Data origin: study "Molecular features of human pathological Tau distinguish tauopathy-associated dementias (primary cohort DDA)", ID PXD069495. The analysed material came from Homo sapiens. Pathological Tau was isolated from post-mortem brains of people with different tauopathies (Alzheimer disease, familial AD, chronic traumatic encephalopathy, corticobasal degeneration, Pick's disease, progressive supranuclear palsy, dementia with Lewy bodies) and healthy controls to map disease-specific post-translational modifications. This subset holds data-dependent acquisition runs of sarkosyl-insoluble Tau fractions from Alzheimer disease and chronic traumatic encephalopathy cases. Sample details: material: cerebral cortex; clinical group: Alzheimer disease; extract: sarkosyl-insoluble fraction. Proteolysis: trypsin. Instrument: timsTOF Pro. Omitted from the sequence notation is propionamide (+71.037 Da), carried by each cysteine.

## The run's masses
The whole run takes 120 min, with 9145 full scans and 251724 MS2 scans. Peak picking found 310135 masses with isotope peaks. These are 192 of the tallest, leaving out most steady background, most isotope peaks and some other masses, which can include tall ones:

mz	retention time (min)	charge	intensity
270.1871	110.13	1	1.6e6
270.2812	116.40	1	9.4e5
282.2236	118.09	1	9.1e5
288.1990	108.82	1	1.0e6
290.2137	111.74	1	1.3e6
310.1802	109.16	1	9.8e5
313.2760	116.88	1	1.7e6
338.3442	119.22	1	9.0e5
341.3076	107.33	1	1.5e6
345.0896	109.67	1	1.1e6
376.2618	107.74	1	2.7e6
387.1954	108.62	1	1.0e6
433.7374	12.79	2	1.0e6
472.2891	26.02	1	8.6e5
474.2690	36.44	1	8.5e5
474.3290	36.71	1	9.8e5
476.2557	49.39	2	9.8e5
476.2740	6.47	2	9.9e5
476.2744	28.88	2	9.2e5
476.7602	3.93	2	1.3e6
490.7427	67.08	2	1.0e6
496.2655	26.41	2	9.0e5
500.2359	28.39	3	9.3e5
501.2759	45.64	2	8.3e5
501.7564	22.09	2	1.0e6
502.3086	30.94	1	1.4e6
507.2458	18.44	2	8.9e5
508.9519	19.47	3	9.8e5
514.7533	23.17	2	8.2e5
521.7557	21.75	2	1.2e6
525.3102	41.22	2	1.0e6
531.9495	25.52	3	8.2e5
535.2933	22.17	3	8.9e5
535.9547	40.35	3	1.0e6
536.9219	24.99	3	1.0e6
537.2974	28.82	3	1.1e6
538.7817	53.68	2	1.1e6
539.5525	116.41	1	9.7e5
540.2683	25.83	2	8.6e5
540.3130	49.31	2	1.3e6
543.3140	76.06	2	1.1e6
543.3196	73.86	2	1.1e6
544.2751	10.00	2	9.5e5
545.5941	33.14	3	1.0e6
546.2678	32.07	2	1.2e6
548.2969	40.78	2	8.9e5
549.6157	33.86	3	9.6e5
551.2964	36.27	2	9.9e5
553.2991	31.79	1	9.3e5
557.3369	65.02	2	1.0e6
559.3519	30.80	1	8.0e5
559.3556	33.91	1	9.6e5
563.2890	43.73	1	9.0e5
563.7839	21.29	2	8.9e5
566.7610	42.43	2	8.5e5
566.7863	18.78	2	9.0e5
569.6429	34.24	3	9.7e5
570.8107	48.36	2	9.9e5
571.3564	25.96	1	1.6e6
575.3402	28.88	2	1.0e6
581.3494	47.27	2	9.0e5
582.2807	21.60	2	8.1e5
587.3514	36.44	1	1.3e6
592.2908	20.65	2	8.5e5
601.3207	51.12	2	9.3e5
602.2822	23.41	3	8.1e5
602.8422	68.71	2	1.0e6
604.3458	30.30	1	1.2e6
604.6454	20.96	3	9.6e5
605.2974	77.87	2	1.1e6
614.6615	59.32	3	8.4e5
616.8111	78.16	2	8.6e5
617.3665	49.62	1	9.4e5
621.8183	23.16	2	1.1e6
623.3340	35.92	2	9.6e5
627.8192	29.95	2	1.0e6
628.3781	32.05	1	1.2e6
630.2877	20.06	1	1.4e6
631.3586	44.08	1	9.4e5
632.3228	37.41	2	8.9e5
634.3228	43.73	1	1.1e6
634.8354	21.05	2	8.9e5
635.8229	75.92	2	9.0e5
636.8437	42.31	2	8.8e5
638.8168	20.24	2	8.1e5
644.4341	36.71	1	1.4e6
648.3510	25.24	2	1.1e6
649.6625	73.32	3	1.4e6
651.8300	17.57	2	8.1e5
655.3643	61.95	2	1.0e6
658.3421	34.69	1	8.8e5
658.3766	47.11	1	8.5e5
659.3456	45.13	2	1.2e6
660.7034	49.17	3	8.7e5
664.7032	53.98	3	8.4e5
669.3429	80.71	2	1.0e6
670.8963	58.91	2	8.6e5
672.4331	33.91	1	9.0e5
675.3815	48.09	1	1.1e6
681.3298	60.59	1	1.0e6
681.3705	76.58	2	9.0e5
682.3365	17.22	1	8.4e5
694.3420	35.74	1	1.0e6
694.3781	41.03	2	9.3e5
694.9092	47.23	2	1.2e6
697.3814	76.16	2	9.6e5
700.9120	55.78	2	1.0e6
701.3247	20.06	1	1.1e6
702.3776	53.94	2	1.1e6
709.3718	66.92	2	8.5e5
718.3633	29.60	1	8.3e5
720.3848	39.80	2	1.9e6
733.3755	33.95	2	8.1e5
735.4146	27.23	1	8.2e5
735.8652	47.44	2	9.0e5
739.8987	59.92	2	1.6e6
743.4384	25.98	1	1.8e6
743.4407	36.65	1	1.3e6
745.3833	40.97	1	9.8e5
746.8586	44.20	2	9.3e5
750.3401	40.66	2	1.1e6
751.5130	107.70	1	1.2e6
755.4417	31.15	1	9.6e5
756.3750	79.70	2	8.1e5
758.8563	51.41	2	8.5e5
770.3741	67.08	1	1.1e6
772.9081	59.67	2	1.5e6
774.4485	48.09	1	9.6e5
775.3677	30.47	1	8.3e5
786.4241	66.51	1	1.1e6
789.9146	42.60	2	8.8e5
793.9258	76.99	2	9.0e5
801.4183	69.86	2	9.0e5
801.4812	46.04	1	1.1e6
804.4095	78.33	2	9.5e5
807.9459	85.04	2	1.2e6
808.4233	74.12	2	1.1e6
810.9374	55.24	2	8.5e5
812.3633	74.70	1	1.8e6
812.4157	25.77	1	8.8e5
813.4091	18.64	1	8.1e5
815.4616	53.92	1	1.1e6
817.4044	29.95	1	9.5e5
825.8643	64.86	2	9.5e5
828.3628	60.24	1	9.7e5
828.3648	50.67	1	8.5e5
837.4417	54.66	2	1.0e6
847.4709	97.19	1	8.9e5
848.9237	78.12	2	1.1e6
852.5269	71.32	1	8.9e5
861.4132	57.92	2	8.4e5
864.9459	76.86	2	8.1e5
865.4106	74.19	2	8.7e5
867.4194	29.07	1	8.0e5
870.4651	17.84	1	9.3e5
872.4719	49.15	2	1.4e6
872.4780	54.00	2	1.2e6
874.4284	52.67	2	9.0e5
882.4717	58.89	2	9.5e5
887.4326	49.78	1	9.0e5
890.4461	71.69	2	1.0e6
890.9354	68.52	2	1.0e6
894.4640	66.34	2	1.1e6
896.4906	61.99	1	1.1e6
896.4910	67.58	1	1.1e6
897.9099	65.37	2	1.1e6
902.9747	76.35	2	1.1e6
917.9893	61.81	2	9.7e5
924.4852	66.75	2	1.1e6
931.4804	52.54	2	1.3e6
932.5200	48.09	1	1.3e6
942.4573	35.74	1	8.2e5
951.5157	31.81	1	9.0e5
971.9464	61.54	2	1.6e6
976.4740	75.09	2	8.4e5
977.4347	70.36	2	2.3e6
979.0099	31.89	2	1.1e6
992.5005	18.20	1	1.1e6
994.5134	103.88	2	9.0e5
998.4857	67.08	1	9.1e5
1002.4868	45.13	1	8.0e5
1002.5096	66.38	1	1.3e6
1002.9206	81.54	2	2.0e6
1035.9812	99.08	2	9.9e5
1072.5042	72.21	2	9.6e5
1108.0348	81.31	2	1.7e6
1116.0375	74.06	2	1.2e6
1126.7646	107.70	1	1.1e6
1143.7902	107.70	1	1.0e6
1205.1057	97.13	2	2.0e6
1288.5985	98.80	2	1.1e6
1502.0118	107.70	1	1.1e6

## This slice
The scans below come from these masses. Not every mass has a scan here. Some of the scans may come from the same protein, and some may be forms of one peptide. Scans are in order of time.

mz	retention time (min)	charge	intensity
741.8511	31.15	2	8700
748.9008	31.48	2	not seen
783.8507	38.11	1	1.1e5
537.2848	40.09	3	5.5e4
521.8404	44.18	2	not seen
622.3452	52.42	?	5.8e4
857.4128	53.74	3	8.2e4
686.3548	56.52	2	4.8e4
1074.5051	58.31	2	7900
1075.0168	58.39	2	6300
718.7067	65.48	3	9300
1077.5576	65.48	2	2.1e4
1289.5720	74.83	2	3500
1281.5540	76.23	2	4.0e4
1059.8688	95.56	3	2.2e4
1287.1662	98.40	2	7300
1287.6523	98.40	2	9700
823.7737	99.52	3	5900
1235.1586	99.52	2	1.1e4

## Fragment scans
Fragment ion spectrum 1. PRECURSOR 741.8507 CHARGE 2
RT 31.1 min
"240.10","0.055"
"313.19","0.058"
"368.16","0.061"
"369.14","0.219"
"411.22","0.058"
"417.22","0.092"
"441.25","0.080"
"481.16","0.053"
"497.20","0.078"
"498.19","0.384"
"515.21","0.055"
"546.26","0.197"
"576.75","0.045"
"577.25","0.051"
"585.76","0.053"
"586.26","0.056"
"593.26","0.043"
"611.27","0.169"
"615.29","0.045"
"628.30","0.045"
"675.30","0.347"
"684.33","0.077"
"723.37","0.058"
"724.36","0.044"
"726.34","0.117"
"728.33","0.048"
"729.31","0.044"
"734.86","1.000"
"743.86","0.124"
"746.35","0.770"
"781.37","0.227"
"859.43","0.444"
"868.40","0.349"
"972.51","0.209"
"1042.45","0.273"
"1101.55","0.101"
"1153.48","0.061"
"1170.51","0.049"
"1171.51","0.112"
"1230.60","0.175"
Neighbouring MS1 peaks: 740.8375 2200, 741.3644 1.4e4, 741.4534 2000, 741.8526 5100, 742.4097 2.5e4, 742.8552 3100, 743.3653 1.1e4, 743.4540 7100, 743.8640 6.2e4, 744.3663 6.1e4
Peak identities: y8 at 868.40, y9 at 1042.45, y7 at 781.37, b5 at 441.25, y6 at 684.33, y10-NH3 at 1153.48, b4 at 313.19, y3 at 411.22, y10++ iso1 at 586.26, y10++ at 585.76, y10-NH3++ at 577.25, y10 at 1170.51, b6 at 615.29, y10-H2O++ at 576.75
Candidates:
* AGALQCSPSDAYTK [90%]
Source protein: Talin-1 (TLN1, Q9Y490)

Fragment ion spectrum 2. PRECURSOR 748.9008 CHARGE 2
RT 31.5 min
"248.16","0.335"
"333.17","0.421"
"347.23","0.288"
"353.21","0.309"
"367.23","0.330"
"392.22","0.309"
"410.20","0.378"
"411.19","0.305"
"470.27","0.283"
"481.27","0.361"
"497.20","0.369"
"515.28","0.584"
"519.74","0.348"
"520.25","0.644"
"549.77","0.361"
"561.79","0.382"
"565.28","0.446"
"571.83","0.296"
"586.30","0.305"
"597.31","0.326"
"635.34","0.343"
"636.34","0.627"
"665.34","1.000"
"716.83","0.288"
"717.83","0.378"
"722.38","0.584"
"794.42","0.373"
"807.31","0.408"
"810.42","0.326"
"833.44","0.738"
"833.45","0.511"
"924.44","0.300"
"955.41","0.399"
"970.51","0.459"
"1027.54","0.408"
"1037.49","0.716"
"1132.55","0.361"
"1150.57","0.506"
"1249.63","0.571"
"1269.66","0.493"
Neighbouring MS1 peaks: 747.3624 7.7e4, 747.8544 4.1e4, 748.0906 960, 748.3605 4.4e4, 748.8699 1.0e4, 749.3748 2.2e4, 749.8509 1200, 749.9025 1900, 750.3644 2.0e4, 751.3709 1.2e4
Peak identities: b10 at 1037.49, b12 at 1249.63, y8 at 833.45, b11 at 1150.57, y12 at 1269.66, y9 at 970.51, y10 at 1027.54, b11-H2O at 1132.55, y12++ at 635.34, y2 at 248.16, y3 at 347.23, b4 at 470.27
Candidates:
* VQELGHGCAALVTK [99%]
Source protein: Talin-1 (TLN1, Q9Y490)

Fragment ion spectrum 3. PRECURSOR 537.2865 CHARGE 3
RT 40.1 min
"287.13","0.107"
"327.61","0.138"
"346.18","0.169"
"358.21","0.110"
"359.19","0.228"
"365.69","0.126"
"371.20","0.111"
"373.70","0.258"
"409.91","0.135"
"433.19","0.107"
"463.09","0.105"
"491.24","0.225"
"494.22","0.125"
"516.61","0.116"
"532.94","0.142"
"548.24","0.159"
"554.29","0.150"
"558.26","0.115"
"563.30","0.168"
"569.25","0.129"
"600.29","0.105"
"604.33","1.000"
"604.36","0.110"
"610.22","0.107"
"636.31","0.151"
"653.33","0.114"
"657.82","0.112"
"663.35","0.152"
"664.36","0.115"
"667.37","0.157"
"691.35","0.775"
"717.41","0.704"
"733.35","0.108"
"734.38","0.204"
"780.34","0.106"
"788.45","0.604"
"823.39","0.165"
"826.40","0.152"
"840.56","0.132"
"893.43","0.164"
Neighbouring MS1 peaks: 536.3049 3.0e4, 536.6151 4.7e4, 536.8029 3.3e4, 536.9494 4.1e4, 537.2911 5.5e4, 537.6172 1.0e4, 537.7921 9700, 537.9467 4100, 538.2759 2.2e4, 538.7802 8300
Peak identities: y5 at 604.33, b6 at 691.35, y6 at 717.41, y7 at 788.45, y3-NH3 at 359.19, y4 at 491.24, b6++ at 346.18, b5 at 563.30, b8 at 893.43, y3-H2O at 358.21
Candidates:
* LSHPQQMALLDQTK [90%]
Source protein: Talin-1 (TLN1, Q9Y490)

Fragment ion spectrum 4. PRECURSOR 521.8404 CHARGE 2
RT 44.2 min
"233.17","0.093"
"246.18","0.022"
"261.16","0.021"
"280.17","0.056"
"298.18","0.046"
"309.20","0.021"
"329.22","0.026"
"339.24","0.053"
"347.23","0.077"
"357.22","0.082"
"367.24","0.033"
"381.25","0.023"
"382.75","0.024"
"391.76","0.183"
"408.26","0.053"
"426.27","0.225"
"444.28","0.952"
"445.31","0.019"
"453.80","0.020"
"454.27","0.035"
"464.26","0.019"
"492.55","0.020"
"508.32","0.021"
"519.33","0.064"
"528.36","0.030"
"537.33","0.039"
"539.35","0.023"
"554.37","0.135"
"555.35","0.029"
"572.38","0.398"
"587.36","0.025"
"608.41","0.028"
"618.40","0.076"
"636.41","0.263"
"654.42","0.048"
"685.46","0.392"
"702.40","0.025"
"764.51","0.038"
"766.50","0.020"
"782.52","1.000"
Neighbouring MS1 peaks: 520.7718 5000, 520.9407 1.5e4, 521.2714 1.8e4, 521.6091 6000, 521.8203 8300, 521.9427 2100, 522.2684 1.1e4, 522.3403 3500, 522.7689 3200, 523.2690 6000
Peak identities: y7 at 782.52, y4 at 444.28, y5 at 572.38, y6 at 685.46, internal-PLKPTV at 636.41, y4-H2O at 426.27, y7++ at 391.76, y5-H2O at 554.37, a2 at 233.17, y3 at 347.23, internal-PTV-H2O at 280.17, internal-PLK at 339.24, internal-PTV at 298.18, y7-H2O at 764.51, y5-NH3 at 555.35, y3-H2O at 329.22, y7-H2O++ at 382.75, y2 at 246.18, b2 at 261.16
Candidates:
* FIPLKPTVK [99%]
Source protein: Alpha-2-macroglobulin (A2M, P01023) (or a close relative)

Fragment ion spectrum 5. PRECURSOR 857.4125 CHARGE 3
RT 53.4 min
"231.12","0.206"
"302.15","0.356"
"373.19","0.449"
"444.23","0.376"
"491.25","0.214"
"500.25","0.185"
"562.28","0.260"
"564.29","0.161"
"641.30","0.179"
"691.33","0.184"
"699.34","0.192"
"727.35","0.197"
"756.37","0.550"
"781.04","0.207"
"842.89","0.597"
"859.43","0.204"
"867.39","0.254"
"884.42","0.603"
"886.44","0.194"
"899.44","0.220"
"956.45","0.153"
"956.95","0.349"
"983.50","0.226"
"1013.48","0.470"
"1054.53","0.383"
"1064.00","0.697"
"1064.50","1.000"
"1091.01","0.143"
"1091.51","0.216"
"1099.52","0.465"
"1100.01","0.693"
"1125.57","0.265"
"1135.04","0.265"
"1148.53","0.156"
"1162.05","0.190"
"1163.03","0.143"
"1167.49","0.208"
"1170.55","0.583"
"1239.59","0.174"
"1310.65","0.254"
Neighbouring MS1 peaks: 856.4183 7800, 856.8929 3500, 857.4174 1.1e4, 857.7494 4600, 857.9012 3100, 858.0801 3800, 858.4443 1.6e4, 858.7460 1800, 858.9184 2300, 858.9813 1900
Peak identities: y20++ iso1 at 1064.50, y20++ at 1064.00, y21++ iso1 at 1100.01, y8 at 884.42, y16++ at 842.89, y23++ at 1170.55, y7 at 756.37, y19++ at 1013.48, y21++ at 1099.52, b4 at 373.19, y10 at 1054.53, b5 at 444.23, b3 at 302.15, y11 at 1125.57, y22++ at 1135.04, y5 at 562.28, y8-NH3 at 867.39, y13 at 1310.65, y9 at 983.50, y17++ at 899.44, y21-NH3++ iso1 at 1091.51, y4 at 491.25, b2 at 231.12, b9 at 886.44, y6 at 699.34, y23-NH3++ at 1162.05, y14++ at 691.33, b7-H2O at 641.30, y12 at 1239.59, y18++ at 956.45, y21-NH3++ at 1091.01
Candidates:
* MVAAATNNLCEAANAAVQGHASQEK [99%]
Source protein: Talin-1 (TLN1, Q9Y490)

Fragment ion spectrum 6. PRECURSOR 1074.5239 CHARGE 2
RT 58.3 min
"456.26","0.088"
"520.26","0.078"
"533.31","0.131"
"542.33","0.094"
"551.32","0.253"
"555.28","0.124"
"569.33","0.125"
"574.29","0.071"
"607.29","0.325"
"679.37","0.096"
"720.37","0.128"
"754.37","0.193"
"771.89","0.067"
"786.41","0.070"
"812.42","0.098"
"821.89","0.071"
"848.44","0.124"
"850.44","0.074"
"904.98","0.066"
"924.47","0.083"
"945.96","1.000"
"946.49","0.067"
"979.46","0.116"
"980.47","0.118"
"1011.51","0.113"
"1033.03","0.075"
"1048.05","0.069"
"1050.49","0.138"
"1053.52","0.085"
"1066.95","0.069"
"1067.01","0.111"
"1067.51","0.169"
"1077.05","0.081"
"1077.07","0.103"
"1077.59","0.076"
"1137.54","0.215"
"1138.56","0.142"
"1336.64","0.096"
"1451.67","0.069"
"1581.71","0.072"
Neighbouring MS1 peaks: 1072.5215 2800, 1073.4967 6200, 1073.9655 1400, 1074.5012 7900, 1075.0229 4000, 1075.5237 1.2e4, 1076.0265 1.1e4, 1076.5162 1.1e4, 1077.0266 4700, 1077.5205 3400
Peak identities: y17++ at 945.96, y5 at 607.29, b6-H2O at 551.32, y10 at 1137.54, y9 at 1050.49, y6 at 720.37, b6 at 569.33, internal-PTIQD at 555.28, y7 at 848.44, y8 iso1 at 980.47, y8 at 979.46, b10 at 1011.51, b8 at 812.42, b7-H2O at 679.37, y12 at 1336.64, y4 at 520.26, y13 at 1451.67
Candidates:
* ASVPTIQDQASAMQLSQCAK [99%]
Source protein: Talin-1 (TLN1, Q9Y490)

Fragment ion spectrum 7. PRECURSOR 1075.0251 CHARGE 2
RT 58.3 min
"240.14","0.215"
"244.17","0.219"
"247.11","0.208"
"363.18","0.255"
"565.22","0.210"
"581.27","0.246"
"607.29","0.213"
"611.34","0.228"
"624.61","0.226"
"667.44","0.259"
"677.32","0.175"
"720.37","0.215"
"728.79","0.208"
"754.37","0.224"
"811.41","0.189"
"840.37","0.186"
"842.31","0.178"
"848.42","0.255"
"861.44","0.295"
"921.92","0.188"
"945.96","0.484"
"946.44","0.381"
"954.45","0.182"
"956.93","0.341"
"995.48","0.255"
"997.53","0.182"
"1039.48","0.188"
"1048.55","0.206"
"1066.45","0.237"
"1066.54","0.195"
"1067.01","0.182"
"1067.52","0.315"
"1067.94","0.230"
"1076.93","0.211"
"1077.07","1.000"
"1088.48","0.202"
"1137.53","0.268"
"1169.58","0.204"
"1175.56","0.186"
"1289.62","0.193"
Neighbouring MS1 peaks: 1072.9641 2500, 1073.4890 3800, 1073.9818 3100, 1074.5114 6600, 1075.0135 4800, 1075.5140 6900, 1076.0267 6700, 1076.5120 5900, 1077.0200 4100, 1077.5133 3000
Peak identities: y17++ at 945.96, y10 at 1137.53, y7 at 848.42, y18++ at 995.48, b3-H2O at 240.14, y6 at 720.37, y5 at 607.29, b12 at 1169.58
Candidates:
* ASVPTIQDQASAMQLSQCAK as its M+1 isotope [65%]
* ASVPTIQ(+0.98)DQASAMQLSQCAK [10%]
* ASVPTIQDQ(+0.98)ASAMQLSQCAK [10%]
Source protein: Talin-1 (TLN1, Q9Y490)

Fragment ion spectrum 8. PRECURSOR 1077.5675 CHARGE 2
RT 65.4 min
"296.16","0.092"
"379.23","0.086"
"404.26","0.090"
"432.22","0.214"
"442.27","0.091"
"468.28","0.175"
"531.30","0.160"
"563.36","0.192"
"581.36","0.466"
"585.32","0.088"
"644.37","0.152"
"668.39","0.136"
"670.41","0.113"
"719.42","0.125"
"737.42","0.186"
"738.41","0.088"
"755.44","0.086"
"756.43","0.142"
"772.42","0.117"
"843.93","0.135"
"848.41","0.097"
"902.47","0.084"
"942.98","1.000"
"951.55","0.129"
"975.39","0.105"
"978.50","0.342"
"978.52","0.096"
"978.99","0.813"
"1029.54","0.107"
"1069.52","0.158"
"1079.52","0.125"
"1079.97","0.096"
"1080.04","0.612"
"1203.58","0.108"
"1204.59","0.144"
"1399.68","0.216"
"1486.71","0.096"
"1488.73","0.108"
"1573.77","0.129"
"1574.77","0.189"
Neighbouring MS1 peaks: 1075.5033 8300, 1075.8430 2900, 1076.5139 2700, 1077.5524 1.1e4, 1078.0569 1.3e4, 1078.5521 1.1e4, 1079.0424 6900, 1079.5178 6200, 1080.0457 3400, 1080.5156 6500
Peak identities: y17++ at 942.98, b6 at 581.36, y18++ at 978.50, y12 at 1399.68, y4 at 432.22, b6-H2O at 563.36, y14 iso1 at 1574.77, b8-H2O at 737.42, b5 at 468.28, y5 at 531.30, y6 at 644.37, b7 at 668.39, y15++ at 843.93, b10 at 951.55, y14 at 1573.77, y7 at 772.42, y10 at 1203.58, y9 at 1029.54, y13 at 1486.71, b8 at 755.44
Candidates:
* VVAPTISSPVCQEQLVEAGR [99%]
Source protein: Talin-1 (TLN1, Q9Y490)

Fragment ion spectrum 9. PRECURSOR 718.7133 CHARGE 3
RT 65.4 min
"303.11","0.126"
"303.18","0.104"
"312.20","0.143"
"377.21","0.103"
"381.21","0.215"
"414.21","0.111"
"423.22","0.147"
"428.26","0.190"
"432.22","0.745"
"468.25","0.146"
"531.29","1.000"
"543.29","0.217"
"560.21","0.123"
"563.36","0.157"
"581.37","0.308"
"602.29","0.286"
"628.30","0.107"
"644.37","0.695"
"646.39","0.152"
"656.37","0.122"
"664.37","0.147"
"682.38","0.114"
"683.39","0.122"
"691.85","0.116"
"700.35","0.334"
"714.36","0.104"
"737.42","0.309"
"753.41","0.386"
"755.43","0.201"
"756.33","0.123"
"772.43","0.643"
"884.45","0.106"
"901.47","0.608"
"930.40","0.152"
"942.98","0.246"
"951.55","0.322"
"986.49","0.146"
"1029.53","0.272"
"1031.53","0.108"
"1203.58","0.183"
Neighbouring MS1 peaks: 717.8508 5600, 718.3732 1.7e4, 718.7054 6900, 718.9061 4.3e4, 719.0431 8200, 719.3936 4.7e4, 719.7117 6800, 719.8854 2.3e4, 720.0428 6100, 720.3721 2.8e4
Same neutral mass as scan 8, in a different charge state and at about the same time. Shared peaks include that scan's b10, y4, y5, y6, y7, y9, y10 and y17++.
Peak identities: y5 at 531.29, y4 at 432.22, y6 at 644.37, y7 at 772.43, y8 at 901.47, y12++ at 700.35, b10 at 951.55, b8-H2O at 737.42, b6 at 581.37, y10++ at 602.29, y9 at 1029.53, y17++ at 942.98, b8 at 755.43, y10 at 1203.58, b6-H2O at 563.36, internal-CQ at 303.11, internal-PVCQEQ at 756.33, internal-CQEQ at 560.21, y4-H2O at 414.21, y8-NH3 at 884.45, y3 at 303.18
Candidates:
* VVAPTISSPVCQEQLVEAGR [99%]
Source protein: Talin-1 (TLN1, Q9Y490)

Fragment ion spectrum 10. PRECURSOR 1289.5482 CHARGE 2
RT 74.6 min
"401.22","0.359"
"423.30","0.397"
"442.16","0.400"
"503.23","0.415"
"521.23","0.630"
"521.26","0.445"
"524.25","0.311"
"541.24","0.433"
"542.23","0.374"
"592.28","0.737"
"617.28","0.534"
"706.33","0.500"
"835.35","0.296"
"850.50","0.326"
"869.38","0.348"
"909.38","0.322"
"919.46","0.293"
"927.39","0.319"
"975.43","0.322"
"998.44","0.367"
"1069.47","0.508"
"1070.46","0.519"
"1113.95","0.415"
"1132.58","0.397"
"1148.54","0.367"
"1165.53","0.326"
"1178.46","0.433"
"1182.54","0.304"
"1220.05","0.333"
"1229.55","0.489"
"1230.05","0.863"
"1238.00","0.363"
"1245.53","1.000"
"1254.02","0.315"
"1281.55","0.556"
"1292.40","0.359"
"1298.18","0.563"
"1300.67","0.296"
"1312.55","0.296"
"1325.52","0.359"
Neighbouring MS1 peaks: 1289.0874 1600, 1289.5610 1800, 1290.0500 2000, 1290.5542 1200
Peak identities: y5 at 592.28, y4 at 521.23, y9 iso1 at 1070.46, y9 at 1069.47, y6 at 706.33, b4 at 541.24, b9 at 1178.46, y4-H2O at 503.23, internal-YDY at 442.16, y8 at 998.44, b10 at 1325.52, y7 at 869.38, y10-NH3 at 1165.53, y10 at 1182.54
Candidates:
* VYDYYETDEFAIAEYNAP(+15.99)CSK [60%]
Source protein: Alpha-2-macroglobulin (A2M, P01023), if the peptide is right

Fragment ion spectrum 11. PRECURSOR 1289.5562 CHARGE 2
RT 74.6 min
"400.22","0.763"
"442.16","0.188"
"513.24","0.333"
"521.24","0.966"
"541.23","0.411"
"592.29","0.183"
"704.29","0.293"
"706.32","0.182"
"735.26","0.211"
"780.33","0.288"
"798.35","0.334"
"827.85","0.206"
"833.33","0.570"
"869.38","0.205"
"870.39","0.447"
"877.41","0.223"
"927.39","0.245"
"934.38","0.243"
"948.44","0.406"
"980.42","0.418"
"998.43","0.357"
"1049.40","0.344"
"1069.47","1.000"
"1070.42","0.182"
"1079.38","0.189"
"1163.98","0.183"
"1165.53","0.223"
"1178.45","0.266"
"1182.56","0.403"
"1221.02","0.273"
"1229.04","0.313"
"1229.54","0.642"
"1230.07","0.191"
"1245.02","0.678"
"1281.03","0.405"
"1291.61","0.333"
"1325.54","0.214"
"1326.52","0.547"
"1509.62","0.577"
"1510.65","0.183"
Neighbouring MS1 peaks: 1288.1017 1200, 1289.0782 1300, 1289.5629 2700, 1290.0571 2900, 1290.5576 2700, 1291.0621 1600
Peak identities: y9 at 1069.47, y4 at 521.24, b12 at 1509.62, b6 at 833.33, y8-H2O at 980.42, b4 at 541.23, precursor-NH3++ at 1281.03, y10 at 1182.56, y8 at 998.43, b8 at 1049.40, a4 at 513.24, b5 at 704.29, b9 at 1178.45, b7 at 934.38, y10-NH3 at 1165.53, b10 at 1325.54, y7 at 869.38, internal-YDY at 442.16, y6 at 706.32
Candidates:
* VYDYYETDEFAIAEYNAP(+15.99)CSK [70%]
Source protein: Alpha-2-macroglobulin (A2M, P01023), if the peptide is right

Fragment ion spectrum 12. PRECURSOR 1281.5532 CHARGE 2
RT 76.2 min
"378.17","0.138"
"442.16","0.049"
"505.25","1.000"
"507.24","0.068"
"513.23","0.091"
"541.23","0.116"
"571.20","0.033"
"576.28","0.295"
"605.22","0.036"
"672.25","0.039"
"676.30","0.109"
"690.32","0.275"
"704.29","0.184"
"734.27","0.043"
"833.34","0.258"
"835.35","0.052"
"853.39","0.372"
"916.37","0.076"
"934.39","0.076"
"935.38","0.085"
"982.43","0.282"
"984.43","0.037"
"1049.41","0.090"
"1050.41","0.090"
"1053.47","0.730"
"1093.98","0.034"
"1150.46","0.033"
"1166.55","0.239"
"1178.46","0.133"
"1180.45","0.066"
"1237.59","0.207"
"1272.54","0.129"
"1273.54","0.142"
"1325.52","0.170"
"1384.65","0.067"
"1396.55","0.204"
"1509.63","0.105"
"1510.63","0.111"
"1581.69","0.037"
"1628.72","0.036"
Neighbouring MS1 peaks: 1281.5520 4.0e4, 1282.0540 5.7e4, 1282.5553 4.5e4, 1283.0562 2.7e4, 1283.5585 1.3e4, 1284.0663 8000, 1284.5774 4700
Peak identities: y4 at 505.25, y9 at 1053.47, y7 at 853.39, y5 at 576.28, y8 at 982.43, y6 at 690.32, b6 at 833.34, y10 at 1166.55, y11 at 1237.59, b11 at 1396.55, b5 at 704.29, b10 at 1325.52, b3 at 378.17, b9 at 1178.46, precursor-H2O++ at 1272.54, b4 at 541.23, b12 iso1 at 1510.63, a5 at 676.30, b12 at 1509.63, a4 at 513.23, b8 iso1 at 1050.41, b8 at 1049.41, b7-H2O at 916.37, b7 at 934.39, y12 at 1384.65, internal-YDY at 442.16, internal-YDYY at 605.22, y14 at 1628.72, a9 at 1150.46, internal-DYYE at 571.20
Candidates:
* VYDYYETDEFAIAEYNAPCSK [99%]
Source protein: Alpha-2-macroglobulin (A2M, P01023)

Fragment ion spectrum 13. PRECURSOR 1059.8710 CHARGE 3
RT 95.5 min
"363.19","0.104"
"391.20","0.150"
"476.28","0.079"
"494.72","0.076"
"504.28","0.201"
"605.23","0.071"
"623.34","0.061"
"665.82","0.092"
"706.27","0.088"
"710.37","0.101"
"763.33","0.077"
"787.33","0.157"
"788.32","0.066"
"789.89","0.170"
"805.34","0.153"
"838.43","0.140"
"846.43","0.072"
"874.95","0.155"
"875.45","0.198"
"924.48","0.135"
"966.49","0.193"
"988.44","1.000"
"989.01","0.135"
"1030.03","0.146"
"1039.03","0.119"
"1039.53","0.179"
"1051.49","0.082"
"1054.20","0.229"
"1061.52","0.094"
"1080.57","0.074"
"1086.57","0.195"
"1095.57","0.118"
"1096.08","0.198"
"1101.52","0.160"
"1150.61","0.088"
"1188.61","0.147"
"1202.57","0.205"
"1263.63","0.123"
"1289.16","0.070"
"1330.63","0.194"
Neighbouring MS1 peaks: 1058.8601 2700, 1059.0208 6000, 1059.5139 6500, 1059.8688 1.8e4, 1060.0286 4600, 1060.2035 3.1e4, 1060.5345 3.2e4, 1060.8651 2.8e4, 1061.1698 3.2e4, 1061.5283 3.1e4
Peak identities: y8 at 988.44, precursor-NH3+++ at 1054.20, y10 at 1202.57, b4 at 504.28, b19++ iso1 at 1096.08, b15++ iso1 at 875.45, b19-H2O++ at 1086.57, y11 at 1330.63, b18++ iso1 at 1039.53, b13++ at 789.89, y9 at 1101.52, b15++ at 874.95, b3 at 391.20, b18-H2O++ at 1030.03, b16++ at 924.48, b10 at 1263.63, b18++ at 1039.03, b19++ at 1095.57, y11++ at 665.82, y6 at 763.33, y8++ at 494.72, b14++ at 846.43
Candidates:
* YNILPEKEEFPFALGVQTLPQTCDEPK [90%]
Source protein: Alpha-2-macroglobulin (A2M, P01023)

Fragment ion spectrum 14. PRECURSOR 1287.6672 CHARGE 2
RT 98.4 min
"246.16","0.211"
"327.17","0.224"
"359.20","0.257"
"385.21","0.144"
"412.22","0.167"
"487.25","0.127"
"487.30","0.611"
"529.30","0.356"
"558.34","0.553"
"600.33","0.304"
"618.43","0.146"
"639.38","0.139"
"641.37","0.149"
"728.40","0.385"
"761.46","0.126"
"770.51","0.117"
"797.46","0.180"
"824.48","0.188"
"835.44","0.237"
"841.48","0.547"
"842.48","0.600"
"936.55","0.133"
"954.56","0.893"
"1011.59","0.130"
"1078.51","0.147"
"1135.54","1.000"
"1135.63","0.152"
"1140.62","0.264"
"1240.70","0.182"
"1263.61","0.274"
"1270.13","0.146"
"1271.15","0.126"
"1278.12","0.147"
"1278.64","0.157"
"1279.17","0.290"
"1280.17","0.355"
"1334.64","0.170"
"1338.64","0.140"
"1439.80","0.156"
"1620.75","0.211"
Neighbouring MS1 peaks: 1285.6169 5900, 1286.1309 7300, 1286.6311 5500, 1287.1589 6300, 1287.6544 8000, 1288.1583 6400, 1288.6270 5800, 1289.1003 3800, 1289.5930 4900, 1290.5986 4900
Peak identities: y11 at 1135.54, b10 at 954.56, y5 at 487.30, b9 iso1 at 842.48, y6 at 558.34, b9 at 841.48, b8 at 728.40, b6 at 529.30, b7 at 600.33, y12 at 1263.61, b12 at 1140.62, y8 at 835.44, b4-H2O at 327.17, y2 at 246.16, y13 at 1334.64, precursor-NH3++ at 1278.64, y10 at 1078.51, b10-H2O at 936.55, b11 at 1011.59
Candidates:
* AVSSAIAQLLGEVAQGNENYAGIAAR as its M+1 isotope [65%]
Source protein: Talin-1 (TLN1, Q9Y490), if the peptide is right

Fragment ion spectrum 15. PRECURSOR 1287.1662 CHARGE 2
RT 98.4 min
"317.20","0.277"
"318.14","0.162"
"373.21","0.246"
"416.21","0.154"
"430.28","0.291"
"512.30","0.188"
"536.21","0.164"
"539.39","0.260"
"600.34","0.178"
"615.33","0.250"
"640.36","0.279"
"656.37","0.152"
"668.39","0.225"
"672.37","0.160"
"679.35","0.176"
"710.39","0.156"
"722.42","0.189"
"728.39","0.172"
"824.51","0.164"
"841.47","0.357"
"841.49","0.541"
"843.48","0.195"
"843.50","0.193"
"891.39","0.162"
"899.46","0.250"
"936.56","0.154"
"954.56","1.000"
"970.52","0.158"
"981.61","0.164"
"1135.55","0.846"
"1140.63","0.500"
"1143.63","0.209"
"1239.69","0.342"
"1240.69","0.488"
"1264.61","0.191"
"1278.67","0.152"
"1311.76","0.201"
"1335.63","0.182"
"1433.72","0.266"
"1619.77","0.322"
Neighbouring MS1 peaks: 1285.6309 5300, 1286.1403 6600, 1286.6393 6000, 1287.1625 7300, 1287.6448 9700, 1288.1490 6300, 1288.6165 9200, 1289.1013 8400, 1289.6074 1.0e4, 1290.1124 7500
Peak identities: b10 at 954.56, y11 at 1135.55, b12 at 1140.63, b13 iso1 at 1240.69, b9 at 841.47, b13 at 1239.69, y16 at 1619.77, y4 at 430.28, y3 at 317.20, y14 at 1433.72, b7 at 600.34, b8 at 728.39, b8-H2O at 710.39, b5 at 416.21, b10-H2O at 936.56, precursor-NH3++ at 1278.67
Candidates:
* AVSSAIAQLLGEVAQGNENYAGIAAR [90%]
Source protein: Talin-1 (TLN1, Q9Y490)

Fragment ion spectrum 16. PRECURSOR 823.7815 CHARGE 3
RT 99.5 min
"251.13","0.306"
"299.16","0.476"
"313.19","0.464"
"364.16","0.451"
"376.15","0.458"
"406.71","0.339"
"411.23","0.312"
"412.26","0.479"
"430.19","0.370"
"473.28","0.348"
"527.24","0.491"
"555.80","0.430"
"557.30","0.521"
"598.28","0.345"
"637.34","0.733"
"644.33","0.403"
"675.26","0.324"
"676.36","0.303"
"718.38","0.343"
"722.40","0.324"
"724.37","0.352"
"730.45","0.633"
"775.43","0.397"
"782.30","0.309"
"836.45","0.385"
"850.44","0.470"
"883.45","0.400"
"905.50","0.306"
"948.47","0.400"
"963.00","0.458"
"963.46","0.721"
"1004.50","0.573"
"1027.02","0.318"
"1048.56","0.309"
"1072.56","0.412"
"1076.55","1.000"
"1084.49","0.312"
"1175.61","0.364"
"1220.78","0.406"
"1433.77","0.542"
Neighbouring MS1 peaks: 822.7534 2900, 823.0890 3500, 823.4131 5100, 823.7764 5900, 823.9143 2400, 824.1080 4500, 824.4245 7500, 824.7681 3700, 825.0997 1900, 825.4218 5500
Peak identities: y10 at 1076.55, y9 at 963.46, b5 at 412.26, b10 at 883.45, y11 at 1175.61, y6 at 676.36
Candidates:
* GVAALTSDPAVQAIVLDTASDVLDK [90%]
Source protein: Talin-1 (TLN1, Q9Y490)

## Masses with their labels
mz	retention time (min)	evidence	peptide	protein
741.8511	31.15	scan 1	AGALQCSPSDAYTK	TLN1
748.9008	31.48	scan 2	VQELGHGCAALVTK	TLN1
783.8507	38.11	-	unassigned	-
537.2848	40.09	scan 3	LSHPQQMALLDQTK	TLN1
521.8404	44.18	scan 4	FIPLKPTVK	A2M (or a close relative)
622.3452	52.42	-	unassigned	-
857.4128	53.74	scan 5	MVAAATNNLCEAANAAVQGHASQEK	TLN1
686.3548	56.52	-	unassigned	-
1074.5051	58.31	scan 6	ASVPTIQDQASAMQLSQCAK	TLN1
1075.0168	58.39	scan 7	ASVPTIQDQASAMQLSQCAK as its M+1 isotope (modification uncertain)	TLN1
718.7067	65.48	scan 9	VVAPTISSPVCQEQLVEAGR	TLN1
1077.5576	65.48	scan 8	VVAPTISSPVCQEQLVEAGR	TLN1
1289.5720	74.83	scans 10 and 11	VYDYYETDEFAIAEYNAP(+15.99)CSK (uncertain)	A2M, if the peptide is right
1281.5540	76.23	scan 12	VYDYYETDEFAIAEYNAPCSK	A2M
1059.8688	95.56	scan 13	YNILPEKEEFPFALGVQTLPQTCDEPK	A2M
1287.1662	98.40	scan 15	AVSSAIAQLLGEVAQGNENYAGIAAR	TLN1
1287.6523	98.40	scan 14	AVSSAIAQLLGEVAQGNENYAGIAAR as its M+1 isotope (uncertain)	TLN1, if the peptide is right
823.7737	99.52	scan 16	GVAALTSDPAVQAIVLDTASDVLDK	TLN1
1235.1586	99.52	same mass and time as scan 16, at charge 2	GVAALTSDPAVQAIVLDTASDVLDK	TLN1

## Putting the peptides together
- Scans 1, 2, 3, 5, 6, 7, 8, 9, 15 and 16: 8 peptides of Talin-1 (TLN1, Q9Y490). These scans cover residues 722-741, 1006-1025, 1097-1122, 1137-1161, 1753-1766, 1920-1947 and 2399-2423 of its 2541 residues. Scan 14 may belong here too.
- Scans 4, 12 and 13: 3 peptides of Alpha-2-macroglobulin (A2M, P01023). These scans cover residues 1330-1356, 1389-1397 and 1449-1469 of its 1474 residues. 1 of the peptides could also come from a close relative. Scans 10 and 11 may belong here too.